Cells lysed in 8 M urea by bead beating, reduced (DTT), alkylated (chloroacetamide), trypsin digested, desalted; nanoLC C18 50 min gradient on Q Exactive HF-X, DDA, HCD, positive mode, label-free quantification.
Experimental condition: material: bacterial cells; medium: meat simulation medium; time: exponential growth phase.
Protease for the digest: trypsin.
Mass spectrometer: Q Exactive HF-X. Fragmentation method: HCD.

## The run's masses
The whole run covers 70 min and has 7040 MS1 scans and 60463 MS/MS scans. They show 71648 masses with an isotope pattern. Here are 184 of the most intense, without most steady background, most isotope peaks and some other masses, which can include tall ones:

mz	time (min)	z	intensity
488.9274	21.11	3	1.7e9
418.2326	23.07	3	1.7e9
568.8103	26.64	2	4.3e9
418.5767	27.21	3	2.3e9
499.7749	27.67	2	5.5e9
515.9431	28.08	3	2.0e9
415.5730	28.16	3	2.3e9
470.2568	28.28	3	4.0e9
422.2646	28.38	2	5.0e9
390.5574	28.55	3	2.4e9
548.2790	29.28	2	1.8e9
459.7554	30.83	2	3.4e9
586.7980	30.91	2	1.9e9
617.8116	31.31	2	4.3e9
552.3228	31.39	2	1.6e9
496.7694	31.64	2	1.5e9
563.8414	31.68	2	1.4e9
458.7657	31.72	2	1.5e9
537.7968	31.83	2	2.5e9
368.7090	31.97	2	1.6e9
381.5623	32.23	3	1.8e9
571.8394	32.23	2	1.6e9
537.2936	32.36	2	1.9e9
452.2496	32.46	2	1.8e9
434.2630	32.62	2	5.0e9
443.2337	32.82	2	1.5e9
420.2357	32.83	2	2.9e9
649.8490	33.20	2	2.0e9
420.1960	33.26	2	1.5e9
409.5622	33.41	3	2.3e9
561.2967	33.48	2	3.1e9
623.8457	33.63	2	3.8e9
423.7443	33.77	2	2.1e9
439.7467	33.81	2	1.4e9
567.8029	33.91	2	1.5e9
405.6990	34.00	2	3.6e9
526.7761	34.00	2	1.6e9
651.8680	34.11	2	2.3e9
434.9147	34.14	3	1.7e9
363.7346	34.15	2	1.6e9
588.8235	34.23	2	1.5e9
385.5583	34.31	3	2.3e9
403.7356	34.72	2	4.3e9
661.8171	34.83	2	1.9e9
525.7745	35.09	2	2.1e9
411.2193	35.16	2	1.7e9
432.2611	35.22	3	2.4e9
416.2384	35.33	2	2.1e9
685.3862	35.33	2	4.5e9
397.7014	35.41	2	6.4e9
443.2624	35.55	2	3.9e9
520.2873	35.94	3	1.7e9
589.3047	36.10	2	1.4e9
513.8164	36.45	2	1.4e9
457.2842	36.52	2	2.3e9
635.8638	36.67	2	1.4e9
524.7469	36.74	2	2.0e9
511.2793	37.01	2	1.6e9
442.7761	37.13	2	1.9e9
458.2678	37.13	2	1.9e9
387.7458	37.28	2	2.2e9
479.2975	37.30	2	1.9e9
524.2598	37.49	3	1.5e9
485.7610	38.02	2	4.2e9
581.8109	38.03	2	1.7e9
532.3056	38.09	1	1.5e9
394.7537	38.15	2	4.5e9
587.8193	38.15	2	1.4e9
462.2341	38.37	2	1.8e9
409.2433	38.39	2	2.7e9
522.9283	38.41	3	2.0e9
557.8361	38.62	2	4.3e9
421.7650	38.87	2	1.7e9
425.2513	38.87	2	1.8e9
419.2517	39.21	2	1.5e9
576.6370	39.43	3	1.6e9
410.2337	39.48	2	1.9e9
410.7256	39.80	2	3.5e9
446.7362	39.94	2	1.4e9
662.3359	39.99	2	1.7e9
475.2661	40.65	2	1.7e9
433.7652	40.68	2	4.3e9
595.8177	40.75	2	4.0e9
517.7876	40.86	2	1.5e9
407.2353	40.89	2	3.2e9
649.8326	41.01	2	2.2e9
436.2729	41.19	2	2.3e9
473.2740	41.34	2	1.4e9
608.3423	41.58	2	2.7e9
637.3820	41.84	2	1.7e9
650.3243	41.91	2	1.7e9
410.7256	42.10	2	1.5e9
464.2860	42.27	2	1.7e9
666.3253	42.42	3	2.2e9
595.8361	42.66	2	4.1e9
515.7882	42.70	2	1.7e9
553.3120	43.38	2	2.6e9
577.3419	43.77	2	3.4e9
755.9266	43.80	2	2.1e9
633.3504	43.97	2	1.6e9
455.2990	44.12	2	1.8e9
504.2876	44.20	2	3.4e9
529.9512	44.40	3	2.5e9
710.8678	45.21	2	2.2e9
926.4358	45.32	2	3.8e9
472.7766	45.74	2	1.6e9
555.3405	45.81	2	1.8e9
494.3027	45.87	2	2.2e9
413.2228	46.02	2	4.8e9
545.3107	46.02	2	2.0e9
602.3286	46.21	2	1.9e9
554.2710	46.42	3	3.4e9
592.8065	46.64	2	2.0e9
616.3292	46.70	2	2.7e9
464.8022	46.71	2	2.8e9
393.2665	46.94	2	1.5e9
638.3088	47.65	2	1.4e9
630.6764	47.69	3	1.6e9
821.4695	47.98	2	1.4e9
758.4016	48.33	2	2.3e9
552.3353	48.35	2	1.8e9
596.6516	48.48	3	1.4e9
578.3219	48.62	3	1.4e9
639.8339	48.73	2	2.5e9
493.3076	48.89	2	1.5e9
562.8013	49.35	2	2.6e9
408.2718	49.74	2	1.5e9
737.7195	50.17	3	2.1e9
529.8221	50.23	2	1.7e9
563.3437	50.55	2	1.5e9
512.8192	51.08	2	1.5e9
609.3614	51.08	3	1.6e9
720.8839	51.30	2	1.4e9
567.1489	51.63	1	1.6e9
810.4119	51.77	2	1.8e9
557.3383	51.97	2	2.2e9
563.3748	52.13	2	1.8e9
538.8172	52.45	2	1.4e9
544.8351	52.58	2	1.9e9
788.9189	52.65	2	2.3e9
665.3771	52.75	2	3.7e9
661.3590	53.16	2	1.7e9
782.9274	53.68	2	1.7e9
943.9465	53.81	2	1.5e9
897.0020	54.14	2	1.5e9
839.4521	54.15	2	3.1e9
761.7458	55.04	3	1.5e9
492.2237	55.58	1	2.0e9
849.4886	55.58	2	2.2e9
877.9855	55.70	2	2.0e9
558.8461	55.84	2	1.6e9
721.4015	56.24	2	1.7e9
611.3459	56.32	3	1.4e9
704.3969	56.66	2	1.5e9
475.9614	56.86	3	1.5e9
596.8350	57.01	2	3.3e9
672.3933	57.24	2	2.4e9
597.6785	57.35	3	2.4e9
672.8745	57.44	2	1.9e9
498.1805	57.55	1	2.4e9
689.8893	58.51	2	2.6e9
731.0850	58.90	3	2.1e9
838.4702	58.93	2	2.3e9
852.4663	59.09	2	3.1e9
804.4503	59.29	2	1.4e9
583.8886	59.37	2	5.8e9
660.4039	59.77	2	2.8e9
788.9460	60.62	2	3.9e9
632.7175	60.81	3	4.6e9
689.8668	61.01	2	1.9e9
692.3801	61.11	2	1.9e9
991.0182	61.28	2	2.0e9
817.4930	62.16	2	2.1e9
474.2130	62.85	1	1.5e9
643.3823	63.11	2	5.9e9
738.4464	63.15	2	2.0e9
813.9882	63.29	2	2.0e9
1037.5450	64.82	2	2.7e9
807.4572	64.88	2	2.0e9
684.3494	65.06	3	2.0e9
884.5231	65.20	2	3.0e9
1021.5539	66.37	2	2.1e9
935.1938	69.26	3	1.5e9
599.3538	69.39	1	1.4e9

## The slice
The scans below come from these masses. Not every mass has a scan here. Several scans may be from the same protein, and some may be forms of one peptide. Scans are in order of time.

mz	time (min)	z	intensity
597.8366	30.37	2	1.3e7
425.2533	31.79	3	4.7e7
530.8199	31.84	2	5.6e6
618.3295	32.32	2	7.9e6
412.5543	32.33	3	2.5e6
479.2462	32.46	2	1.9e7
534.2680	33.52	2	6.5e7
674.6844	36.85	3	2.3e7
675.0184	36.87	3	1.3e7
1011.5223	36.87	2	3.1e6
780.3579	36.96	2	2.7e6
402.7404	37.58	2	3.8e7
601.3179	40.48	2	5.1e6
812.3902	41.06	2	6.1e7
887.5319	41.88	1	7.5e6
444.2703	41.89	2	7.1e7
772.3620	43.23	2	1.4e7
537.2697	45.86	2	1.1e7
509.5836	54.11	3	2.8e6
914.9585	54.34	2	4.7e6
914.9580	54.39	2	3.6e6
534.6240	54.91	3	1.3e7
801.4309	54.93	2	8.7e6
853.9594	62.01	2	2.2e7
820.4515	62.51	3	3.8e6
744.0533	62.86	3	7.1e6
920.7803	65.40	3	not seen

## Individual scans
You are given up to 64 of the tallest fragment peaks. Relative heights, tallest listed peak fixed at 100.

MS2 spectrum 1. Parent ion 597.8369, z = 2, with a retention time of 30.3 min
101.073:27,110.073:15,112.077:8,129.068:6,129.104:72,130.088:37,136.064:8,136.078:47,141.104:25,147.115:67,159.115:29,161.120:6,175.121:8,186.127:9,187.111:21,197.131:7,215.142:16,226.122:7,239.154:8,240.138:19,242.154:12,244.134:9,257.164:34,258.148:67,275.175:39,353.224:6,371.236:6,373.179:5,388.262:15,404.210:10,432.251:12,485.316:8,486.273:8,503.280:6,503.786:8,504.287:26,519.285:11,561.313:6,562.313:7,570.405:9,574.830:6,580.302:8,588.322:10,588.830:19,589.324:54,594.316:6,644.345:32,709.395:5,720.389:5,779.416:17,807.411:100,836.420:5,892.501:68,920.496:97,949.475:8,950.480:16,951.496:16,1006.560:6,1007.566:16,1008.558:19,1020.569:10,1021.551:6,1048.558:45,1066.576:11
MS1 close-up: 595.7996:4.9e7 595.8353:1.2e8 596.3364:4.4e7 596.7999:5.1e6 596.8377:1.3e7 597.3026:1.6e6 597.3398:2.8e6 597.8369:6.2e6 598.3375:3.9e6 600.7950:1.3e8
Call: RLSETGYIQK - 99%
Source protein: Trehalose operon repressor (treR, A0A1D2K5J6)
Assigned peaks:
147.115 → y1
275.175 → y2
388.262 → y3
709.395 → y6
486.273 → b4
644.345 → b6
807.411 → b7
404.210 → b7(2+)
920.496 → b8
1048.558 → b9
129.104 → y1-H2O
130.088 → y1-NH3
257.164 → y2-H2O
258.148 → y2-NH3
371.236 → y3-NH3
779.416 → a7
892.501 → a8
588.830 → precursor-H2O(2+)
589.324 → precursor-NH3(2+)
242.154 → IQ internal
101.073 → imm(Q)
136.078 → imm(Y)

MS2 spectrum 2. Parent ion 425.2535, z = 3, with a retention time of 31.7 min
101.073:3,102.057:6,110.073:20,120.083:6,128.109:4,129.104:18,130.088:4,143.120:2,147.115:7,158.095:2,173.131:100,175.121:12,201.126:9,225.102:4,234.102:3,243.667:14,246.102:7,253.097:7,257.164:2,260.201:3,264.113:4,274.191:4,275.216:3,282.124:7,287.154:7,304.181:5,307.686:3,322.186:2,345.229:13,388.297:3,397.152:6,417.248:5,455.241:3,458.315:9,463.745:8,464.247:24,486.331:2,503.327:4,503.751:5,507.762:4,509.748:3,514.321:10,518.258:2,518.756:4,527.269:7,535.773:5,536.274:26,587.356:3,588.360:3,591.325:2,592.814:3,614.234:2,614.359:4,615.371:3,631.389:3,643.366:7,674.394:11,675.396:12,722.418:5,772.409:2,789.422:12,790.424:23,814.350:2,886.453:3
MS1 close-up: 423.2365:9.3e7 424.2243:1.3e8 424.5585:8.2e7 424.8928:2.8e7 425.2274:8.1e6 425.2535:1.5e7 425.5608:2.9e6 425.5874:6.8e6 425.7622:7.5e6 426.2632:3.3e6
Call: FRPLEQDIKK - 90%
Source protein: Anaerobic ribonucleoside-triphosphate reductase (nrdD, A0A291BWD3)
Assigned peaks:
147.115 → y1
388.297 → y3
503.327 → y4
631.389 → y5
304.181 → b2
514.321 → b4
643.366 → b5
322.186 → b5(2+)
886.453 → b7
129.104 → y1-H2O
130.088 → y1-NH3
614.359 → y5-NH3
307.686 → y5-NH3(2+)
287.154 → b2-NH3
615.371 → a5
101.073 → imm(Q)
102.057 → imm(E)
120.083 → imm(F)

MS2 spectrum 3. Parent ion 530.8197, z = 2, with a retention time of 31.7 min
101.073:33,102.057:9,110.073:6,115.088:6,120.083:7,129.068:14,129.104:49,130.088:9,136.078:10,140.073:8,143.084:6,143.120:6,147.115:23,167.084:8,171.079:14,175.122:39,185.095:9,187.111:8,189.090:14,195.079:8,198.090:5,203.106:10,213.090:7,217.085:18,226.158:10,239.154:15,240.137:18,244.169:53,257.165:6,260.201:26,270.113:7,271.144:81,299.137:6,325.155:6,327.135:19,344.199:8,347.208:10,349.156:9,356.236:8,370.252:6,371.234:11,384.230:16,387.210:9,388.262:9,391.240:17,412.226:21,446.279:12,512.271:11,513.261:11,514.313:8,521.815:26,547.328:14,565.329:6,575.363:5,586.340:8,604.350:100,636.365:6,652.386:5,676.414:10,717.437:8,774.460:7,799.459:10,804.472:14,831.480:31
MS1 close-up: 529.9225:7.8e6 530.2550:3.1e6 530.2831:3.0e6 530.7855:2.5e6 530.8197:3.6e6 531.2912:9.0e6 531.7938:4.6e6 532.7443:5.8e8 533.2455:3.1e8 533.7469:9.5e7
Call: QKQTAIFPK - 99%
Source protein: Anaerobic ribonucleoside-triphosphate reductase (nrdD, A0A291BWD3)
Assigned peaks:
147.115 → y1
244.169 → y2
391.240 → y3
575.363 → y5
676.414 → y6
804.472 → y7
257.165 → b2
129.104 → y1-H2O
130.088 → y1-NH3
226.158 → y2-H2O
239.154 → b2-H2O
240.137 → b2-NH3
652.386 → b6-H2O
799.459 → b7-H2O
101.073 → a1
521.815 → precursor-H2O(2+)
120.083 → imm(F)
Likely co-fragmented peptide: ETGGIGTVATR (2+, m/z 531.29): y1 175.122, y3 347.208, y4 446.279, y5 547.328, y6 604.350, y7 717.437, y8 774.460, y9 831.480

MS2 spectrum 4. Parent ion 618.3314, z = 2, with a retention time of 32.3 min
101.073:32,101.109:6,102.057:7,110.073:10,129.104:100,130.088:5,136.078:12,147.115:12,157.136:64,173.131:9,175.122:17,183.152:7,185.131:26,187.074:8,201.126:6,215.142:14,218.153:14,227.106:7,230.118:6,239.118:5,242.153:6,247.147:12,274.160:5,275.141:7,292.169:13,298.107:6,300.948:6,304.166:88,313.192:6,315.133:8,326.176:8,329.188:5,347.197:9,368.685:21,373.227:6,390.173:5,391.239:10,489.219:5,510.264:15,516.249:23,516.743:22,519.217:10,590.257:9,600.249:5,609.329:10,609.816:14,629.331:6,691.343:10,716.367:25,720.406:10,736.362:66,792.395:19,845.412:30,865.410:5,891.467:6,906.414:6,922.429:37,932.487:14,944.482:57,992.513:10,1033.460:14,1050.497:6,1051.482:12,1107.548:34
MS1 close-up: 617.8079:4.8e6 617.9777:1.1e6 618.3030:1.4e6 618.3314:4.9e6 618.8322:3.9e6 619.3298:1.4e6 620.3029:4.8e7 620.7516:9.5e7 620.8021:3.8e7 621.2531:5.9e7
Call: KYVESIPDER - 90%
Source protein: Trehalose operon repressor (treR, A0A1D2K5J6)
Assigned peaks:
175.122 → y1
304.166 → y2
516.249 → y4
629.331 → y5
716.367 → y6
845.412 → y7
944.482 → y8
1107.548 → y9
292.169 → b2
391.239 → b3
720.406 → b6
932.487 → b8
274.160 → b2-H2O
275.141 → b2-NH3
373.227 → b3-H2O
101.109 → a1
609.816 → precursor-NH3(2+)
326.176 → IPD internal
102.057 → imm(E)
136.078 → imm(Y)
Likely co-fragmented peptide: ALQGEPEYEAK (2+, m/z 617.81): y1 147.115, b2 185.131, y2 218.153, b3 313.192, y3 347.197, y4 510.264, y6 736.362, y7 865.410, y8 922.429

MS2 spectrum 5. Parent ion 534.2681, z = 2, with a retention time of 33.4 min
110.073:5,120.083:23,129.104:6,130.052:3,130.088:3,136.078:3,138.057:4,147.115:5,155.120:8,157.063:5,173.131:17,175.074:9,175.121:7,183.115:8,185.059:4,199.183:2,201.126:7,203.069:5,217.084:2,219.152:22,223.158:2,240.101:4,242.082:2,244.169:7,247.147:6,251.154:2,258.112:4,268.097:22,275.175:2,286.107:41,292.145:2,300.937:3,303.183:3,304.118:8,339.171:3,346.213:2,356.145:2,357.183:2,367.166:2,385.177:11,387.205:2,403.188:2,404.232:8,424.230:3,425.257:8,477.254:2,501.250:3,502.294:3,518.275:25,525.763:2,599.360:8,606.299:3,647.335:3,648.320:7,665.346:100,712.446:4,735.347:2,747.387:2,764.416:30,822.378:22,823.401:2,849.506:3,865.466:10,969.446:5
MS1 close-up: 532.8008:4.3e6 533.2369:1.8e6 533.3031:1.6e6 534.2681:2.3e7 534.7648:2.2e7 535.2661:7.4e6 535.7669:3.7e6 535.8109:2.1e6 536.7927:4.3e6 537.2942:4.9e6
Call: DSTVFNTQR - 99%
Source protein: Anaerobic ribonucleoside-triphosphate reductase (nrdD, A0A291BWD3)
Assigned peaks:
175.121 → y1
303.183 → y2
404.232 → y3
518.275 → y4
665.346 → y5
764.416 → y6
865.466 → y7
203.069 → b2
304.118 → b3
403.188 → b4
387.205 → y3-NH3
501.250 → y4-NH3
647.335 → y5-H2O
648.320 → y5-NH3
747.387 → y6-NH3
424.230 → y7-H2O(2+)
185.059 → b2-H2O
286.107 → b3-H2O
385.177 → b4-H2O
175.074 → a2
173.131 → TV-CO internal
183.115 → TV-H2O internal
201.126 → TV internal
120.083 → imm(F)
Likely co-fragmented peptide: VFSEEMAQK (2+, m/z 534.76): y1 147.115, b2 247.147, y2 275.175, y3 346.213, y4 477.254, y5 606.299, y6 735.347, y7 822.378, y8 969.446

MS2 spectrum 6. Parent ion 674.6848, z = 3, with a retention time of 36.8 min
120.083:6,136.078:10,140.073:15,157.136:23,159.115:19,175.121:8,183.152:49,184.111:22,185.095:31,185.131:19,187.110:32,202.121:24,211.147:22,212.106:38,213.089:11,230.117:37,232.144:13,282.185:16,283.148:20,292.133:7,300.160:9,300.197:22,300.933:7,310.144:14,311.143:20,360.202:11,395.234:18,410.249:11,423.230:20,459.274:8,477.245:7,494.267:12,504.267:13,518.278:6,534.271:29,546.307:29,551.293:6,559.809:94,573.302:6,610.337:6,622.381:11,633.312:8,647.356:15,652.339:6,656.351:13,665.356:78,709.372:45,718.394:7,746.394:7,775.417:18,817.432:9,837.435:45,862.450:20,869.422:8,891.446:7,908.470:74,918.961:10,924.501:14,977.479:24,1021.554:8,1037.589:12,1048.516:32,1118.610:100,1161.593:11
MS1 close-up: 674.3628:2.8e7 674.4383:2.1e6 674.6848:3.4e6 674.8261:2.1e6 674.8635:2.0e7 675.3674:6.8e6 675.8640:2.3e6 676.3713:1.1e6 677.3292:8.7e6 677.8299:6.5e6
Call: AIVNENANKDSTVFNTQR as its M+1 isotope - 60% or anything else - 40%
Source protein: Anaerobic ribonucleoside-triphosphate reductase (nrdD, A0A291BWD3), if the peptide is right
Assigned peaks:
175.121 → y1
518.278 → y4
534.271 → y9(2+)
869.422 → y15(2+)
918.961 → y16(2+)
185.131 → b2
157.136 → a2
120.083 → imm(F)

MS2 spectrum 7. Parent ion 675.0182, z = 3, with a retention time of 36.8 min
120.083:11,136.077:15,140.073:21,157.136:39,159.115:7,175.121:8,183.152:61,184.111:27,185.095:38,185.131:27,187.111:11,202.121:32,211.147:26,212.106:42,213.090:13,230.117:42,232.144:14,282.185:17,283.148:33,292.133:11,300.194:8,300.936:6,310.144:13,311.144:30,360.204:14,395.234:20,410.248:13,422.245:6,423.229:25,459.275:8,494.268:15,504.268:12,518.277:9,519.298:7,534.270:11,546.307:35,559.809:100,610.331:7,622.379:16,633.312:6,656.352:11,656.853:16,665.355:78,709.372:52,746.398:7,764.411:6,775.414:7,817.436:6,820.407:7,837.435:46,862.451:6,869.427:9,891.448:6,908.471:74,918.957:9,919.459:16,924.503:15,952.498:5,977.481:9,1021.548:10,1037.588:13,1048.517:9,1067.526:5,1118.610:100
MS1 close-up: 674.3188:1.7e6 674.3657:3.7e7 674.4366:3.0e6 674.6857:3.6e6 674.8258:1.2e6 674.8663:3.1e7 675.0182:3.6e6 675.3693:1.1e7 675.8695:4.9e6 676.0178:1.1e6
Call: AIVNENANKDSTVFNTQR as its M+2 isotope - 90%
Source protein: Anaerobic ribonucleoside-triphosphate reductase (nrdD, A0A291BWD3)
Assigned peaks:
175.121 → y1
518.277 → y4
764.411 → y6
952.498 → y8
1067.526 → y9
534.270 → y9(2+)
869.427 → y15(2+)
918.957 → y16(2+)
185.131 → b2
746.398 → y6-H2O
157.136 → a2
120.083 → imm(F)
919.459 → y16(2+)+i

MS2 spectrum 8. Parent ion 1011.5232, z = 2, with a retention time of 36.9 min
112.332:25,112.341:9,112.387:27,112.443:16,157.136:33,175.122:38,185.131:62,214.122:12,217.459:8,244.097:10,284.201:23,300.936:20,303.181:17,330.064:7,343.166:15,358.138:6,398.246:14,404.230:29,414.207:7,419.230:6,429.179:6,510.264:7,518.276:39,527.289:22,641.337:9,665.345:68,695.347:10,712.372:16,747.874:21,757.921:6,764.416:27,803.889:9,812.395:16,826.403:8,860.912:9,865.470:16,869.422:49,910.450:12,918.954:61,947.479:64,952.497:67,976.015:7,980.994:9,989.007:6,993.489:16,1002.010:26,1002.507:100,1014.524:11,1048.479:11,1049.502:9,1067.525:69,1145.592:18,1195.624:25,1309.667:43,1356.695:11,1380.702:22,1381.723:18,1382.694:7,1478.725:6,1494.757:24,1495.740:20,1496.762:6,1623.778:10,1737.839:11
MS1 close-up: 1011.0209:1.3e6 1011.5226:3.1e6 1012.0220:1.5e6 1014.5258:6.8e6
Call: AIVNENANKDSTVFNTQR as its M+1 isotope - 99%
Source protein: Anaerobic ribonucleoside-triphosphate reductase (nrdD, A0A291BWD3)
Assigned peaks:
175.122 → y1
303.181 → y2
404.230 → y3
518.276 → y4
665.345 → y5
764.416 → y6
865.470 → y7
952.497 → y8
1067.525 → y9
1195.624 → y10
1309.667 → y11
1380.702 → y12
1494.757 → y13
747.874 → y13(2+)
1623.778 → y14
812.395 → y14(2+)
1737.839 → y15
869.422 → y15(2+)
918.954 → y16(2+)
185.131 → b2
284.201 → b3
398.246 → b4
527.289 → b5
641.337 → b6
712.372 → b7
1356.695 → b13
803.889 → y14-NH3(2+)
860.912 → y15-NH3(2+)
910.450 → y16-NH3(2+)
510.264 → b5-NH3
695.347 → b7-NH3
157.136 → a2
1002.010 → precursor-H2O(2+)
1002.507 → precursor-NH3(2+)
214.122 → VN internal
244.097 → NE internal
343.166 → VNE internal
358.138 → NEN internal
429.179 → NENA internal

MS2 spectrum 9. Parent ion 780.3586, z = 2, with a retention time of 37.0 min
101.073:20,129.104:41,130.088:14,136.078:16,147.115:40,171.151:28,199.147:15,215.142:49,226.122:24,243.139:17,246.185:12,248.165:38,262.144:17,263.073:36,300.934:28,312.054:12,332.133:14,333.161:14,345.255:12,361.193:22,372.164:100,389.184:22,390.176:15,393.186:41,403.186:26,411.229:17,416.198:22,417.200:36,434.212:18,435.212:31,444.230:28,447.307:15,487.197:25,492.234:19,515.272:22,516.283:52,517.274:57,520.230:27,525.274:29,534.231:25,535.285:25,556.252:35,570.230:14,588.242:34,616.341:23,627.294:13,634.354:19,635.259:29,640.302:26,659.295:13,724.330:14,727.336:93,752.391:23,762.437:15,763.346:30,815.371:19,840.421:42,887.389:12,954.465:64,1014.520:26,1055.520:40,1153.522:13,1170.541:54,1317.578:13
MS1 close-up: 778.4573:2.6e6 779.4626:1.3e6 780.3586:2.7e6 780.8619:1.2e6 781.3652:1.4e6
Call: ELM(ox)DTNLSDNYTK - 99%
Source protein: Trehalose operon repressor (treR, A0A1D2K5J6)
Assigned peaks:
147.115 → y1
248.165 → y2
411.229 → y3
525.274 → y4
640.302 → y5
727.336 → y6
840.421 → y7
954.465 → y8
1055.520 → y9
1170.541 → y10
1317.578 → y11
659.295 → y11(2+)
243.139 → b2
390.176 → b3
129.104 → y1-H2O
130.088 → y1-NH3
1153.522 → y10-NH3
627.294 → y11-CH4SO(2+)
372.164 → b3-H2O
487.197 → b4-H2O
588.242 → b5-H2O
815.371 → b7-H2O
215.142 → a2
263.073 → M(ox)D internal
136.078 → imm(Y)

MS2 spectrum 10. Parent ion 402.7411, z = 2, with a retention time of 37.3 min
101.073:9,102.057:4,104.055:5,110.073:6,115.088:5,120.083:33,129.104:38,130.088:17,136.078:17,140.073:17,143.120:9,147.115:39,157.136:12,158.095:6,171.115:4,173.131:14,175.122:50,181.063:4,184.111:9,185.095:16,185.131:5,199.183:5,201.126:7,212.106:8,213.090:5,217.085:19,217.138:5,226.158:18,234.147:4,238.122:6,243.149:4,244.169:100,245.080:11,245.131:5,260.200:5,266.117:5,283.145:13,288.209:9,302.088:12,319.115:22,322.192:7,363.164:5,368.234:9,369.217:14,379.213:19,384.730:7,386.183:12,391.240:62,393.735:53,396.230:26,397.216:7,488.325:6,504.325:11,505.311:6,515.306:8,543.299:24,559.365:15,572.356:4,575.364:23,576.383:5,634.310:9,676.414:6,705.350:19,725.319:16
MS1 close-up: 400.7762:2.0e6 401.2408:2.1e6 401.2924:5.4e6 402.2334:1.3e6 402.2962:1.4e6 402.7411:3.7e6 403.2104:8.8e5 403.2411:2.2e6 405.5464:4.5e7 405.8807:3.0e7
Against scan 3, this peptide measures about 256.16 Da lighter. Recurring here: that scan's y1, y2, y3, y5 and y6.
Call: QTAIFPK - 99%
Source protein: Anaerobic ribonucleoside-triphosphate reductase (nrdD, A0A291BWD3)
Assigned peaks:
147.115 → y1
244.169 → y2
391.240 → y3
504.325 → y4
575.364 → y5
676.414 → y6
129.104 → y1-H2O
130.088 → y1-NH3
226.158 → y2-H2O
212.106 → b2-H2O
213.090 → b2-NH3
283.145 → b3-H2O
396.230 → b4-H2O
397.216 → b4-NH3
543.299 → b5-H2O
101.073 → a1
393.735 → precursor-H2O(2+)
157.136 → AI-CO internal
185.131 → AI internal
217.138 → FP-CO internal
245.131 → FP internal
120.083 → imm(F)

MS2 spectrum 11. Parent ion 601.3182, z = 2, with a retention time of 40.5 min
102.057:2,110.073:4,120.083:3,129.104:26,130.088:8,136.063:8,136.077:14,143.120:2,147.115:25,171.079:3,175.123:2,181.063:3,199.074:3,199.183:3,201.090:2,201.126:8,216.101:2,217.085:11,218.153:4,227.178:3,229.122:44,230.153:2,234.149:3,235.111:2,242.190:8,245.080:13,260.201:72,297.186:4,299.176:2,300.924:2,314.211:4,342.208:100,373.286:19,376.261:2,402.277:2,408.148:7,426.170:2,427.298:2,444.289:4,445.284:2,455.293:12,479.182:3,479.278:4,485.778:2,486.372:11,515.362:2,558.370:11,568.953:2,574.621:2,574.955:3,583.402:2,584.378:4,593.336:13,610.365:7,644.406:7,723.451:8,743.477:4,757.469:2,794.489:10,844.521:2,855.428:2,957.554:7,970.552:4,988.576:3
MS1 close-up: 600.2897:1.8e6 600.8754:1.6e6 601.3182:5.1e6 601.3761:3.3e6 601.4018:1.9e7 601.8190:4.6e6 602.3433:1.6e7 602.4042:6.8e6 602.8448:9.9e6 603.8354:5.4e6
Call: DEYALSFTKK - 99%
Source protein: Anaerobic ribonucleoside-triphosphate reductase (nrdD, A0A291BWD3)
Assigned peaks:
147.115 → y1
376.261 → y3
610.365 → y5
723.451 → y6
794.489 → y7
957.554 → y8
479.278 → y8(2+)
245.080 → b2
408.148 → b3
479.182 → b4
129.104 → y1-H2O
130.088 → y1-NH3
593.336 → y5-NH3
217.085 → a2
102.057 → imm(E)
120.083 → imm(F)
136.077 → imm(Y)

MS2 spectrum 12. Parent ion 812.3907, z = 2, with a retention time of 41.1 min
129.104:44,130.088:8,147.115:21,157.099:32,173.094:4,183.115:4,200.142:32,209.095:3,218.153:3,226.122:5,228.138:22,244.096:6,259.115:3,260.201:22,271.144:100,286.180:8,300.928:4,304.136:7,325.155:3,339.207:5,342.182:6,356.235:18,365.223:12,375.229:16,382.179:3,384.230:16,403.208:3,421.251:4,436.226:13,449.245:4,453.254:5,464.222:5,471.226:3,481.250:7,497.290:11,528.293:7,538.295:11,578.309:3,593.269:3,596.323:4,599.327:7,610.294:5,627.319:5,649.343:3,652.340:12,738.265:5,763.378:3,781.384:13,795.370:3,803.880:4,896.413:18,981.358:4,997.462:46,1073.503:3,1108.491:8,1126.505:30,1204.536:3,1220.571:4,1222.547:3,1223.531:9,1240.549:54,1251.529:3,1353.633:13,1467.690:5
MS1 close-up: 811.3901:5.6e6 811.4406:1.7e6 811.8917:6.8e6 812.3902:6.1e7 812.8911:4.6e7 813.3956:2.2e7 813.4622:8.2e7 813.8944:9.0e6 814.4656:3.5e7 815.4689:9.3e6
Call: GVNLNETDENYDIK - 99%
Source protein: Anaerobic ribonucleoside-triphosphate reductase (nrdD, A0A291BWD3)
Assigned peaks:
147.115 → y1
260.201 → y2
375.229 → y3
538.295 → y4
652.340 → y5
781.384 → y6
896.413 → y7
997.462 → y8
1126.505 → y9
1240.549 → y10
1353.633 → y11
1467.690 → y12
157.099 → b2
271.144 → b3
384.230 → b4
627.319 → b6
130.088 → y1-NH3
763.378 → y6-H2O
1108.491 → y9-H2O
1222.547 → y10-H2O
1223.531 → y10-NH3
481.250 → b5-NH3
610.294 → b6-NH3
129.104 → a2
356.235 → a4
599.327 → a6
803.880 → precursor-NH3(2+)
200.142 → NL-CO internal
228.138 → NL internal
244.096 → NE internal
342.182 → NLN internal
471.226 → NLNE internal

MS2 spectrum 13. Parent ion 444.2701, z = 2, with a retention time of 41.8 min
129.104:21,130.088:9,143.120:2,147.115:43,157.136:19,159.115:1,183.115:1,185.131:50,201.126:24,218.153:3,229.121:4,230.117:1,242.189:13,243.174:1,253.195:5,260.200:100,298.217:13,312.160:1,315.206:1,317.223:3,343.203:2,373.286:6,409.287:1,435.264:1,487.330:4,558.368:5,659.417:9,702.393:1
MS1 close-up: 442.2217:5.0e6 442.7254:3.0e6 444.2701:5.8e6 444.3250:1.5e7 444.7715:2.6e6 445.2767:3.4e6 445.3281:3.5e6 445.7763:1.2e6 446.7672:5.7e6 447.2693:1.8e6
Call: DLTAGIVAK - 95%
Source protein: Anaerobic ribonucleoside-triphosphate reductase (nrdD, A0A291BWD3)
Assigned peaks:
147.115 → y1
218.153 → y2
317.223 → y3
487.330 → y5
558.368 → y6
659.417 → y7
229.121 → b2
129.104 → y1-H2O
130.088 → y1-NH3
312.160 → b3-H2O
201.126 → a2
435.264 → precursor-H2O(2+)
230.117 → TAG internal
343.203 → LTAG internal

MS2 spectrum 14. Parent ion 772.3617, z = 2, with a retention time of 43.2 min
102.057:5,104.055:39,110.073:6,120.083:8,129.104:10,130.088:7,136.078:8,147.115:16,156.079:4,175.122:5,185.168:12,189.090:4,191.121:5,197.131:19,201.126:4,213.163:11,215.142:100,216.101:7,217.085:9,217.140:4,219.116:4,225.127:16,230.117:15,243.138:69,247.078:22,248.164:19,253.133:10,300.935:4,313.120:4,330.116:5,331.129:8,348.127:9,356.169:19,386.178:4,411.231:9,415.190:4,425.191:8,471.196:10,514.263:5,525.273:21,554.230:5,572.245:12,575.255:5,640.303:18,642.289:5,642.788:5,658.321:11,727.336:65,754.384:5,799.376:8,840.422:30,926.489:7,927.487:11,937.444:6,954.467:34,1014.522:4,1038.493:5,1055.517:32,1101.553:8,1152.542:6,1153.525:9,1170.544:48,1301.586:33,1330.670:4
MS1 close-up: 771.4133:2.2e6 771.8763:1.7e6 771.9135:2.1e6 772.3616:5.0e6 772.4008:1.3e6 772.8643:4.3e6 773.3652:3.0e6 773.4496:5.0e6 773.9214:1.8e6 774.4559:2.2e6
Relative to scan 9, the neutral mass is about 15.99 Da lighter. Recurring here: scan 9's y3, y4, y5, y6, y7, y8, y9 and y10. Shifted by that mass: scan 9's y11 to 1301.586.
Call: ELMDTNLSDNYTK - 99%
Source protein: Trehalose operon repressor (treR, A0A1D2K5J6)
Assigned peaks:
147.115 → y1
248.164 → y2
411.231 → y3
525.273 → y4
640.303 → y5
727.336 → y6
840.422 → y7
954.467 → y8
1055.517 → y9
1170.544 → y10
1301.586 → y11
243.138 → b2
129.104 → y1-H2O
130.088 → y1-NH3
937.444 → y8-NH3
1038.493 → y9-NH3
1152.542 → y10-H2O
1153.525 → y10-NH3
642.289 → y11-H2O(2+)
642.788 → y11-NH3(2+)
225.127 → b2-H2O
356.169 → b3-H2O
471.196 → b4-H2O
572.245 → b5-H2O
799.376 → b7-H2O
102.057 → a1
215.142 → a2
189.090 → DT-CO internal
201.126 → LS internal
216.101 → TN internal
217.085 → DT internal
247.078 → MD internal
313.120 → DTN-H2O internal
330.116 → MDT-H2O internal
331.129 → DTN internal
348.127 → MDT internal
104.055 → imm(M)
136.078 → imm(Y)

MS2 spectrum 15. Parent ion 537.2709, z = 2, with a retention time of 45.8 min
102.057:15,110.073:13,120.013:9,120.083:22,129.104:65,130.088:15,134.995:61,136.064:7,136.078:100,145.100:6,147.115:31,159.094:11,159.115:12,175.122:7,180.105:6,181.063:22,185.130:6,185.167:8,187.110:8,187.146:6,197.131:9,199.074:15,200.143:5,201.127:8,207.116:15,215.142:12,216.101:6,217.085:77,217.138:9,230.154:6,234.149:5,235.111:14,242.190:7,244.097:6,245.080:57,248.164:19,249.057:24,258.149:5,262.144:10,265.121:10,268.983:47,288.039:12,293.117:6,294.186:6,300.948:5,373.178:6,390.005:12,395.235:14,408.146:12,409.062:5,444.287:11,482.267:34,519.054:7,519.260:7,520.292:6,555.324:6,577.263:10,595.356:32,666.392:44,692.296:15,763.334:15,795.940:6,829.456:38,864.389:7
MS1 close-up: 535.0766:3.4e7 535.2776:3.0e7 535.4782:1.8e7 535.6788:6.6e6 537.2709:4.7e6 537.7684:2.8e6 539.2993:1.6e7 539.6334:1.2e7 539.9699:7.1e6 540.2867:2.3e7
Against scan 11, the neutral mass is about 128.09 Da lighter. The peaks in common include that scan's b2, b3 and y1. Moved by the same mass: that scan's y3 to 248.164 (y2 here), y5 to 482.267 (y4 here), y6 to 595.356 (y5 here), y7 to 666.392 (y6 here), y8 to 829.456 (y7 here).
Call: DEYALSFTK - 99%
Source protein: Anaerobic ribonucleoside-triphosphate reductase (nrdD, A0A291BWD3)
Assigned peaks:
147.115 → y1
248.164 → y2
395.235 → y3
482.267 → y4
595.356 → y5
666.392 → y6
829.456 → y7
245.080 → b2
408.146 → b3
129.104 → y1-H2O
130.088 → y1-NH3
230.154 → y2-H2O
217.085 → a2
185.130 → AL internal
201.127 → LS internal
207.116 → YA-CO internal
235.111 → YA internal
265.121 → EY-CO internal
293.117 → EY internal
102.057 → imm(E)
120.083 → imm(F)
136.078 → imm(Y)

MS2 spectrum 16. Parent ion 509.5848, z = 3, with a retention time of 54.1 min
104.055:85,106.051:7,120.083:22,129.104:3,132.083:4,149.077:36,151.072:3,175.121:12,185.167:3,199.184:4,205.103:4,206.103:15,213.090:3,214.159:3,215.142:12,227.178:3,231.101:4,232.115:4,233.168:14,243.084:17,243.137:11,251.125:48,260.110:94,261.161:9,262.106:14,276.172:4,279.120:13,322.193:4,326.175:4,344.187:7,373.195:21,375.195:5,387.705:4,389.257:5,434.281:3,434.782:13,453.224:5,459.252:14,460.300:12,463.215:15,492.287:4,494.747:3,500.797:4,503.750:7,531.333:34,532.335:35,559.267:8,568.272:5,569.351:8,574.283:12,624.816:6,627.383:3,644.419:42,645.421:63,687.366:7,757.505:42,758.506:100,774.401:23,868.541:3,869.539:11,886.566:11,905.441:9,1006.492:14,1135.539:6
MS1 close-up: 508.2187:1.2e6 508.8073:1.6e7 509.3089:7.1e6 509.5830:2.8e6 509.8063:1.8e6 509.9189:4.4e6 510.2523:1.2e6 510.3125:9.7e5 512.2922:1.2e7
Call: MFLETMSIDHFR - 99%
Source protein: DNA replication and repair protein RecF (recF, A0A1D2LGQ6)
Assigned peaks:
175.121 → y1
322.193 → y2
459.252 → y3
574.283 → y4
687.366 → y5
344.187 → y5(2+)
774.401 → y6
387.705 → y6(2+)
905.441 → y7
453.224 → y7(2+)
1006.492 → y8
503.750 → y8(2+)
1135.539 → y9
568.272 → y9(2+)
624.816 → y10(2+)
279.120 → b2
494.747 → y8-H2O(2+)
559.267 → y9-H2O(2+)
251.125 → a2
104.055 → imm(M)
120.083 → imm(F)
Likely co-fragmented peptide: MQILAALTR (2+, m/z 508.81): b2 260.110, y2 276.172, b3 373.195, y3 389.257, y5 531.333, y6 644.419, y7 757.505

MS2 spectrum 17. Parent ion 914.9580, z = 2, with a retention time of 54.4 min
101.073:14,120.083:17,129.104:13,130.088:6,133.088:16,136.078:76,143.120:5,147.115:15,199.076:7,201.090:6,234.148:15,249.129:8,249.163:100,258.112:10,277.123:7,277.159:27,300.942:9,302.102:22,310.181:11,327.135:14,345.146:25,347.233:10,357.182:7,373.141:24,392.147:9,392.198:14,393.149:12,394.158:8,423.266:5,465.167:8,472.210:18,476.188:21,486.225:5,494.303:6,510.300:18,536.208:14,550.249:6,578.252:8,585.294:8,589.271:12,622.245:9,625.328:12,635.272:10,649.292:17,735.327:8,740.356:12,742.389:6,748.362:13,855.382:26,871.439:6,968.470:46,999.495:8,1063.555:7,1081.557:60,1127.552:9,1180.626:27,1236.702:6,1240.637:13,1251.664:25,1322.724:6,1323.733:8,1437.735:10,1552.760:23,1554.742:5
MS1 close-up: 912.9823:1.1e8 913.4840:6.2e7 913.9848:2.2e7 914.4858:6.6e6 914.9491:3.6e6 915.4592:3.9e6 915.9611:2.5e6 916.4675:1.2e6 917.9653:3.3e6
Call: YIDGEAVIIDDDYLSK - 99%
Source protein: Trehalose operon repressor (treR, A0A1D2K5J6)
Assigned peaks:
147.115 → y1
234.148 → y2
347.233 → y3
510.300 → y4
625.328 → y5
740.356 → y6
855.382 → y7
968.470 → y8
1081.557 → y9
1180.626 → y10
1251.664 → y11
1437.735 → y13
1552.760 → y14
277.159 → b2
578.252 → b5
649.292 → b6
748.362 → b7
129.104 → y1-H2O
130.088 → y1-NH3
1063.555 → y9-H2O
249.163 → a2
201.090 → EA internal
258.112 → GEA internal
302.102 → DGE internal
357.182 → GEAV internal
373.141 → DGEA internal
136.078 → imm(Y)

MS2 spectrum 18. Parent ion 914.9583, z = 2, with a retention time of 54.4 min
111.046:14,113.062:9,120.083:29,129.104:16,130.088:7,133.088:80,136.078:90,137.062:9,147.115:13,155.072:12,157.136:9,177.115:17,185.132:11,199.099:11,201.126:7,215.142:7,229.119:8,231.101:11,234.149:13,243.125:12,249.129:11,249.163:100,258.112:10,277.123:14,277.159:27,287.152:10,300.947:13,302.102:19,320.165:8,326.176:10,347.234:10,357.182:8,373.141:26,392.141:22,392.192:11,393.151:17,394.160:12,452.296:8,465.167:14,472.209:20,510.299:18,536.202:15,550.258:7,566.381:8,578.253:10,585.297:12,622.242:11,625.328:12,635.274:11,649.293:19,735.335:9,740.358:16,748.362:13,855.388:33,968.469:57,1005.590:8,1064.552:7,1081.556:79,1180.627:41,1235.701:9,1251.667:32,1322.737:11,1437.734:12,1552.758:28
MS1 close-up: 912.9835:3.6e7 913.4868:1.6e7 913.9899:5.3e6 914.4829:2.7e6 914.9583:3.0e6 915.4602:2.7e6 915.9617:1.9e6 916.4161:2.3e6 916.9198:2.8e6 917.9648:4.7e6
Same precursor as scan 17 and at about the same time. Shared peaks include scan 17's y6, y7, y8, y9, y10, y11, y13 and y14.
Call: YIDGEAVIIDDDYLSK - 99%
Source protein: Trehalose operon repressor (treR, A0A1D2K5J6)
Assigned peaks:
147.115 → y1
234.149 → y2
347.234 → y3
510.299 → y4
625.328 → y5
740.358 → y6
855.388 → y7
968.469 → y8
1081.556 → y9
1180.627 → y10
1251.667 → y11
1437.734 → y13
1552.758 → y14
277.159 → b2
578.253 → b5
649.293 → b6
748.362 → b7
129.104 → y1-H2O
130.088 → y1-NH3
249.163 → a2
550.258 → a5
201.126 → LS internal
258.112 → GEA internal
302.102 → DGE internal
357.182 → GEAV internal
373.141 → DGEA internal
136.078 → imm(Y)

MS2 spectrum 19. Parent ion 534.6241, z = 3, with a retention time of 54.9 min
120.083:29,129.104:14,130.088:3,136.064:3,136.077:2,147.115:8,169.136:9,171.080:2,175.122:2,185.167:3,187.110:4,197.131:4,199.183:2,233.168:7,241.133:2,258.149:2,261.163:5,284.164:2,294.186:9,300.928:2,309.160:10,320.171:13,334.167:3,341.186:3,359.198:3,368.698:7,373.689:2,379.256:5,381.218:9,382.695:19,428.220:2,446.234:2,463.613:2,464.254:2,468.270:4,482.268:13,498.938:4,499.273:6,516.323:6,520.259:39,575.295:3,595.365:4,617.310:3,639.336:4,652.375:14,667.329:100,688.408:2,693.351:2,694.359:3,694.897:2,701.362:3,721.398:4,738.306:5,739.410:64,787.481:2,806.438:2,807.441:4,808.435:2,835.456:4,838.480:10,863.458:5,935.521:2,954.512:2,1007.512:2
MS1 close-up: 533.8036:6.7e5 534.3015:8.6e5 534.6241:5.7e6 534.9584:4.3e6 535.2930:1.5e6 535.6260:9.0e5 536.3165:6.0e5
Call: TRFDFPVSGLTSFK - 99%
Source protein: Trehalose operon repressor (treR, A0A1D2K5J6)
Assigned peaks:
147.115 → y1
294.186 → y2
381.218 → y3
482.268 → y4
652.375 → y6
739.410 → y7
838.480 → y8
468.270 → y9(2+)
520.259 → b4
667.329 → b5
334.167 → b5(2+)
382.695 → b6(2+)
863.458 → b7
1007.512 → b9
129.104 → y1-H2O
130.088 → y1-NH3
464.254 → y4-H2O
721.398 → y7-H2O
241.133 → b2-NH3
373.689 → b6-H2O(2+)
639.336 → a5
835.456 → a7
169.136 → PV-CO internal
187.110 → VS internal
197.131 → PV internal
258.149 → SGL internal
284.164 → PVS internal
341.186 → PVSG internal
359.198 → SGLT internal
120.083 → imm(F)

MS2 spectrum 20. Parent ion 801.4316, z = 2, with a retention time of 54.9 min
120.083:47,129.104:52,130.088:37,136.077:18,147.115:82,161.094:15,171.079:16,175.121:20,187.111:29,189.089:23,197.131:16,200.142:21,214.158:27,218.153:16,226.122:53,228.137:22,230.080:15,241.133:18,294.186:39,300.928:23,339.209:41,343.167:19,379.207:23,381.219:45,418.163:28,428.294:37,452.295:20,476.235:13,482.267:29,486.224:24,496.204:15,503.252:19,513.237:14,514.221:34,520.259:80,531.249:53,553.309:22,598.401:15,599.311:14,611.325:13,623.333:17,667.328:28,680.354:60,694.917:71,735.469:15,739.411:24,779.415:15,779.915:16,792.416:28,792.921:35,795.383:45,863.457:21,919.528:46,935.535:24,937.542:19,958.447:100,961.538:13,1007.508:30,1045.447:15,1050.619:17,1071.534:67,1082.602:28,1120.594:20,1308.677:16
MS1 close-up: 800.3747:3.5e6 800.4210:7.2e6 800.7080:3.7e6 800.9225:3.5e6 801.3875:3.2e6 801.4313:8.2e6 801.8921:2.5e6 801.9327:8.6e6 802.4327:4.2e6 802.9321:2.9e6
The same neutral mass as scan 19, at another charge and at about the same time. Shared peaks include scan 19's b5, b7, b9, y1, y2, y3, y4 and y7.
Call: TRFDFPVSGLTSFK - 99%
Source protein: Trehalose operon repressor (treR, A0A1D2K5J6)
Assigned peaks:
147.115 → y1
294.186 → y2
381.219 → y3
482.267 → y4
739.411 → y7
935.535 → y9
1082.602 → y10
520.259 → b4
667.328 → b5
863.457 → b7
1007.508 → b9
1120.594 → b10
611.325 → b11(2+)
1308.677 → b12
129.104 → y1-H2O
130.088 → y1-NH3
241.133 → b2-NH3
792.921 → precursor-NH3(2+)
120.083 → imm(F)

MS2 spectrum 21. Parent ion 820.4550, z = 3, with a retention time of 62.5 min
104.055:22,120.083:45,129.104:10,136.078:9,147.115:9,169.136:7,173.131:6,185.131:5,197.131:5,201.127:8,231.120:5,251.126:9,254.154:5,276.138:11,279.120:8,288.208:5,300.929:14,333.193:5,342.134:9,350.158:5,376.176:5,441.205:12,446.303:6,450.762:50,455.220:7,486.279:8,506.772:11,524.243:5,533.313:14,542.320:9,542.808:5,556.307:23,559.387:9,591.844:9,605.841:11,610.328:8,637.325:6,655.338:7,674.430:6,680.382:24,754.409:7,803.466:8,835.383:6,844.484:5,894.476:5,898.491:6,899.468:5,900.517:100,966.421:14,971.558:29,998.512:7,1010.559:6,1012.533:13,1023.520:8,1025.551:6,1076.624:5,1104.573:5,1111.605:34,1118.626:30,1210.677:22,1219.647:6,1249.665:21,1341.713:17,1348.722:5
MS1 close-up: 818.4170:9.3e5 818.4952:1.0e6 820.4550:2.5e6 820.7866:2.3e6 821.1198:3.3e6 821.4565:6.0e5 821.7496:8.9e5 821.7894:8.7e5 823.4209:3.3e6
Call: LSNYIGHLNVVMFAPEDLSLVK - 90%
Source protein: DNA replication and repair protein RecF (recF, A0A1D2LGQ6)
Assigned peaks:
147.115 → y1
446.303 → y4
559.387 → y5
803.466 → y7
900.517 → y8
450.762 → y8(2+)
971.558 → y9
486.279 → y9(2+)
1118.626 → y10
1249.665 → y11
201.127 → b2
898.491 → b8
1012.533 → b9
506.772 → b9(2+)
1111.605 → b10
556.307 → b10(2+)
1210.677 → b11
605.841 → b11(2+)
1341.713 → b12
129.104 → y1-H2O
998.512 → b18-H2O(2+)
173.131 → a2
231.120 → VM internal
251.126 → MF-CO internal
279.120 → MF internal
342.134 → PED internal
350.158 → MFA internal
455.220 → PEDL internal
655.338 → PEDLSL internal
104.055 → imm(M)
120.083 → imm(F)
136.078 → imm(Y)

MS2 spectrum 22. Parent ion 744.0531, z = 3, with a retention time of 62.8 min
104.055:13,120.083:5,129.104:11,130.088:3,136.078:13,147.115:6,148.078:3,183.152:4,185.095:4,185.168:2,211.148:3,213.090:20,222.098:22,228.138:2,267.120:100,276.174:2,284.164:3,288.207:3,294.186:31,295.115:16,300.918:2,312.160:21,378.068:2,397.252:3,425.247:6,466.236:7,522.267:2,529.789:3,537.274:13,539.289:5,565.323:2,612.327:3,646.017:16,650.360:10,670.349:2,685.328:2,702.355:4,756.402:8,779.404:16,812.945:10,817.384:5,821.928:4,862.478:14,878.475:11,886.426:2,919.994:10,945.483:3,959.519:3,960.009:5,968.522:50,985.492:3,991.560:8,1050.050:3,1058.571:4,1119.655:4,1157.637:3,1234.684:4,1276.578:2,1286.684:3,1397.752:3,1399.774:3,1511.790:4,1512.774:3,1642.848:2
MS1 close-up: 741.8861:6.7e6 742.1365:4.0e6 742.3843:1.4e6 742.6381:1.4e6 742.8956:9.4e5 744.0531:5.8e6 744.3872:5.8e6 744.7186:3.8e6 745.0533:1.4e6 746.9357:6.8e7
Call: MYPDVLNYDKLVEIAGDFK - 99%
Source protein: Anaerobic ribonucleoside-triphosphate reductase (nrdD, A0A291BWD3)
Assigned peaks:
147.115 → y1
294.186 → y2
466.236 → y4
537.274 → y5
650.360 → y6
779.404 → y7
878.475 → y8
991.560 → y9
1119.655 → y10
1234.684 → y11
1397.752 → y12
1511.790 → y13
756.402 → y13(2+)
812.945 → y14(2+)
862.478 → y15(2+)
919.994 → y16(2+)
968.522 → y17(2+)
646.017 → y17(3+)
1050.050 → y18(2+)
295.115 → b2
129.104 → y1-H2O
130.088 → y1-NH3
276.174 → y2-H2O
959.519 → y17-H2O(2+)
960.009 → y17-NH3(2+)
267.120 → a2
185.095 → PD-CO internal
213.090 → PD internal
228.138 → LN internal
312.160 → PDV internal
425.247 → PDVL internal
539.289 → PDVLN internal
702.355 → PDVLNY internal
104.055 → imm(M)
120.083 → imm(F)
136.078 → imm(Y)

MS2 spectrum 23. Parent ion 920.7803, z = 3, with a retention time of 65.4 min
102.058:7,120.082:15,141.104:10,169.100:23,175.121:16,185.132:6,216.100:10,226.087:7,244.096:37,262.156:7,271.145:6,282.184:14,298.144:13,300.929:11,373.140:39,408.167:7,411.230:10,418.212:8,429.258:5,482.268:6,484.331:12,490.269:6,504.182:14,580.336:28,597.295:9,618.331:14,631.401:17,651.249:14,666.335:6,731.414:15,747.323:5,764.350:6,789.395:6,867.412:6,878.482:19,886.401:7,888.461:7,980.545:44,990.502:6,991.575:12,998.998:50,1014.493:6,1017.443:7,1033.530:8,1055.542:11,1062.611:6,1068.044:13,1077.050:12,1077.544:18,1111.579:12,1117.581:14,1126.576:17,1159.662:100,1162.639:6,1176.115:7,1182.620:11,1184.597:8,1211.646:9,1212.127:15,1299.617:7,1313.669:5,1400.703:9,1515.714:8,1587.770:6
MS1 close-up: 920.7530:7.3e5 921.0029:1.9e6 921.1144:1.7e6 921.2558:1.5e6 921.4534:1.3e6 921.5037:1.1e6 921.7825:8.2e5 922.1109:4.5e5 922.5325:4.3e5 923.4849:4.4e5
Call: NEEMFLPAELADSMAMPHDFPVIR - 99%
Source protein: Trehalose operon repressor (treR, A0A1D2K5J6)
Assigned peaks:
175.121 → y1
484.331 → y4
631.401 → y5
980.545 → y8
1111.579 → y9
1182.620 → y10
1313.669 → y11
1400.703 → y12
998.998 → y18(2+)
1055.542 → y19(2+)
244.096 → b2
373.140 → b3
504.182 → b4
651.249 → b5
226.087 → b2-H2O
216.100 → a2
282.184 → LPA internal
298.144 → PAE internal
408.167 → EMF internal
411.230 → LPAE internal
429.258 → FLPA internal
482.268 → PAELA internal
597.295 → PAELAD internal
102.058 → imm(E)
120.082 → imm(F)
Likely co-fragmented peptide: AAQFIEEVKGNVPSHTEIDSVVAVPALFLQEVSR (4+, m/z 920.75): y2 262.156, b3 271.145, b4 418.212, y4 490.269, y5 618.331, y6 731.414, y7 878.482, b8 888.461, y8 991.575, y9 1062.611, y10 1159.662

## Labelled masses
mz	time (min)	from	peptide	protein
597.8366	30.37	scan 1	RLSETGYIQK	treR
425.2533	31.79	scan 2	FRPLEQDIKK	nrdD
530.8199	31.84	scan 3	QKQTAIFPK	nrdD
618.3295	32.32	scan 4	KYVESIPDER	treR
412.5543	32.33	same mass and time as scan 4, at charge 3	KYVESIPDER	treR
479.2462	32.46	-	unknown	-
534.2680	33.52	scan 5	DSTVFNTQR	nrdD
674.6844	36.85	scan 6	AIVNENANKDSTVFNTQR as its M+1 isotope (uncertain)	nrdD, if the peptide is right
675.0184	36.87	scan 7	AIVNENANKDSTVFNTQR as its M+2 isotope	nrdD
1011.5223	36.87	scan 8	AIVNENANKDSTVFNTQR as its M+1 isotope	nrdD
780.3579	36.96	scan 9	ELM(ox)DTNLSDNYTK	treR
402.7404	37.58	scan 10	QTAIFPK	nrdD
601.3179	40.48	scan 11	DEYALSFTKK	nrdD
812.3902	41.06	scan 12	GVNLNETDENYDIK	nrdD
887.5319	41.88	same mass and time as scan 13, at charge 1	DLTAGIVAK	nrdD
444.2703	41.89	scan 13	DLTAGIVAK	nrdD
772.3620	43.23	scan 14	ELMDTNLSDNYTK	treR
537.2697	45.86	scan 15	DEYALSFTK	nrdD
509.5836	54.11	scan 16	MFLETMSIDHFR	recF
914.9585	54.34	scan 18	YIDGEAVIIDDDYLSK	treR
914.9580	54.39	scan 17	YIDGEAVIIDDDYLSK	treR
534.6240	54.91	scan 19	TRFDFPVSGLTSFK	treR
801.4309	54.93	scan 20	TRFDFPVSGLTSFK	treR
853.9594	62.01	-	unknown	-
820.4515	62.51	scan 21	LSNYIGHLNVVMFAPEDLSLVK	recF
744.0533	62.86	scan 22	MYPDVLNYDKLVEIAGDFK	nrdD
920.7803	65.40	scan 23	NEEMFLPAELADSMAMPHDFPVIR	treR

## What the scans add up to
- Scans 1, 4, 9, 14, 17, 18, 19, 20 and 23: 6 peptides of Trehalose operon repressor (treR, A0A1D2K5J6). These scans cover residues 52-61, 73-99, 103-126 and 132-157 of its 239 residues.
- Scans 2, 3, 5, 7, 8, 10, 11, 12, 13, 15 and 22: 10 peptides of Anaerobic ribonucleoside-triphosphate reductase (nrdD, A0A291BWD3). These scans cover residues 7-16, 23-49, 168-177, 233-241, 249-262 and 273-291 of its 623 residues. Scan 6 may belong here too.
- Scans 16 and 21: 2 peptides of DNA replication and repair protein RecF (recF, A0A1D2LGQ6). These scans cover residues 1-12 and 104-125 of its 383 residues.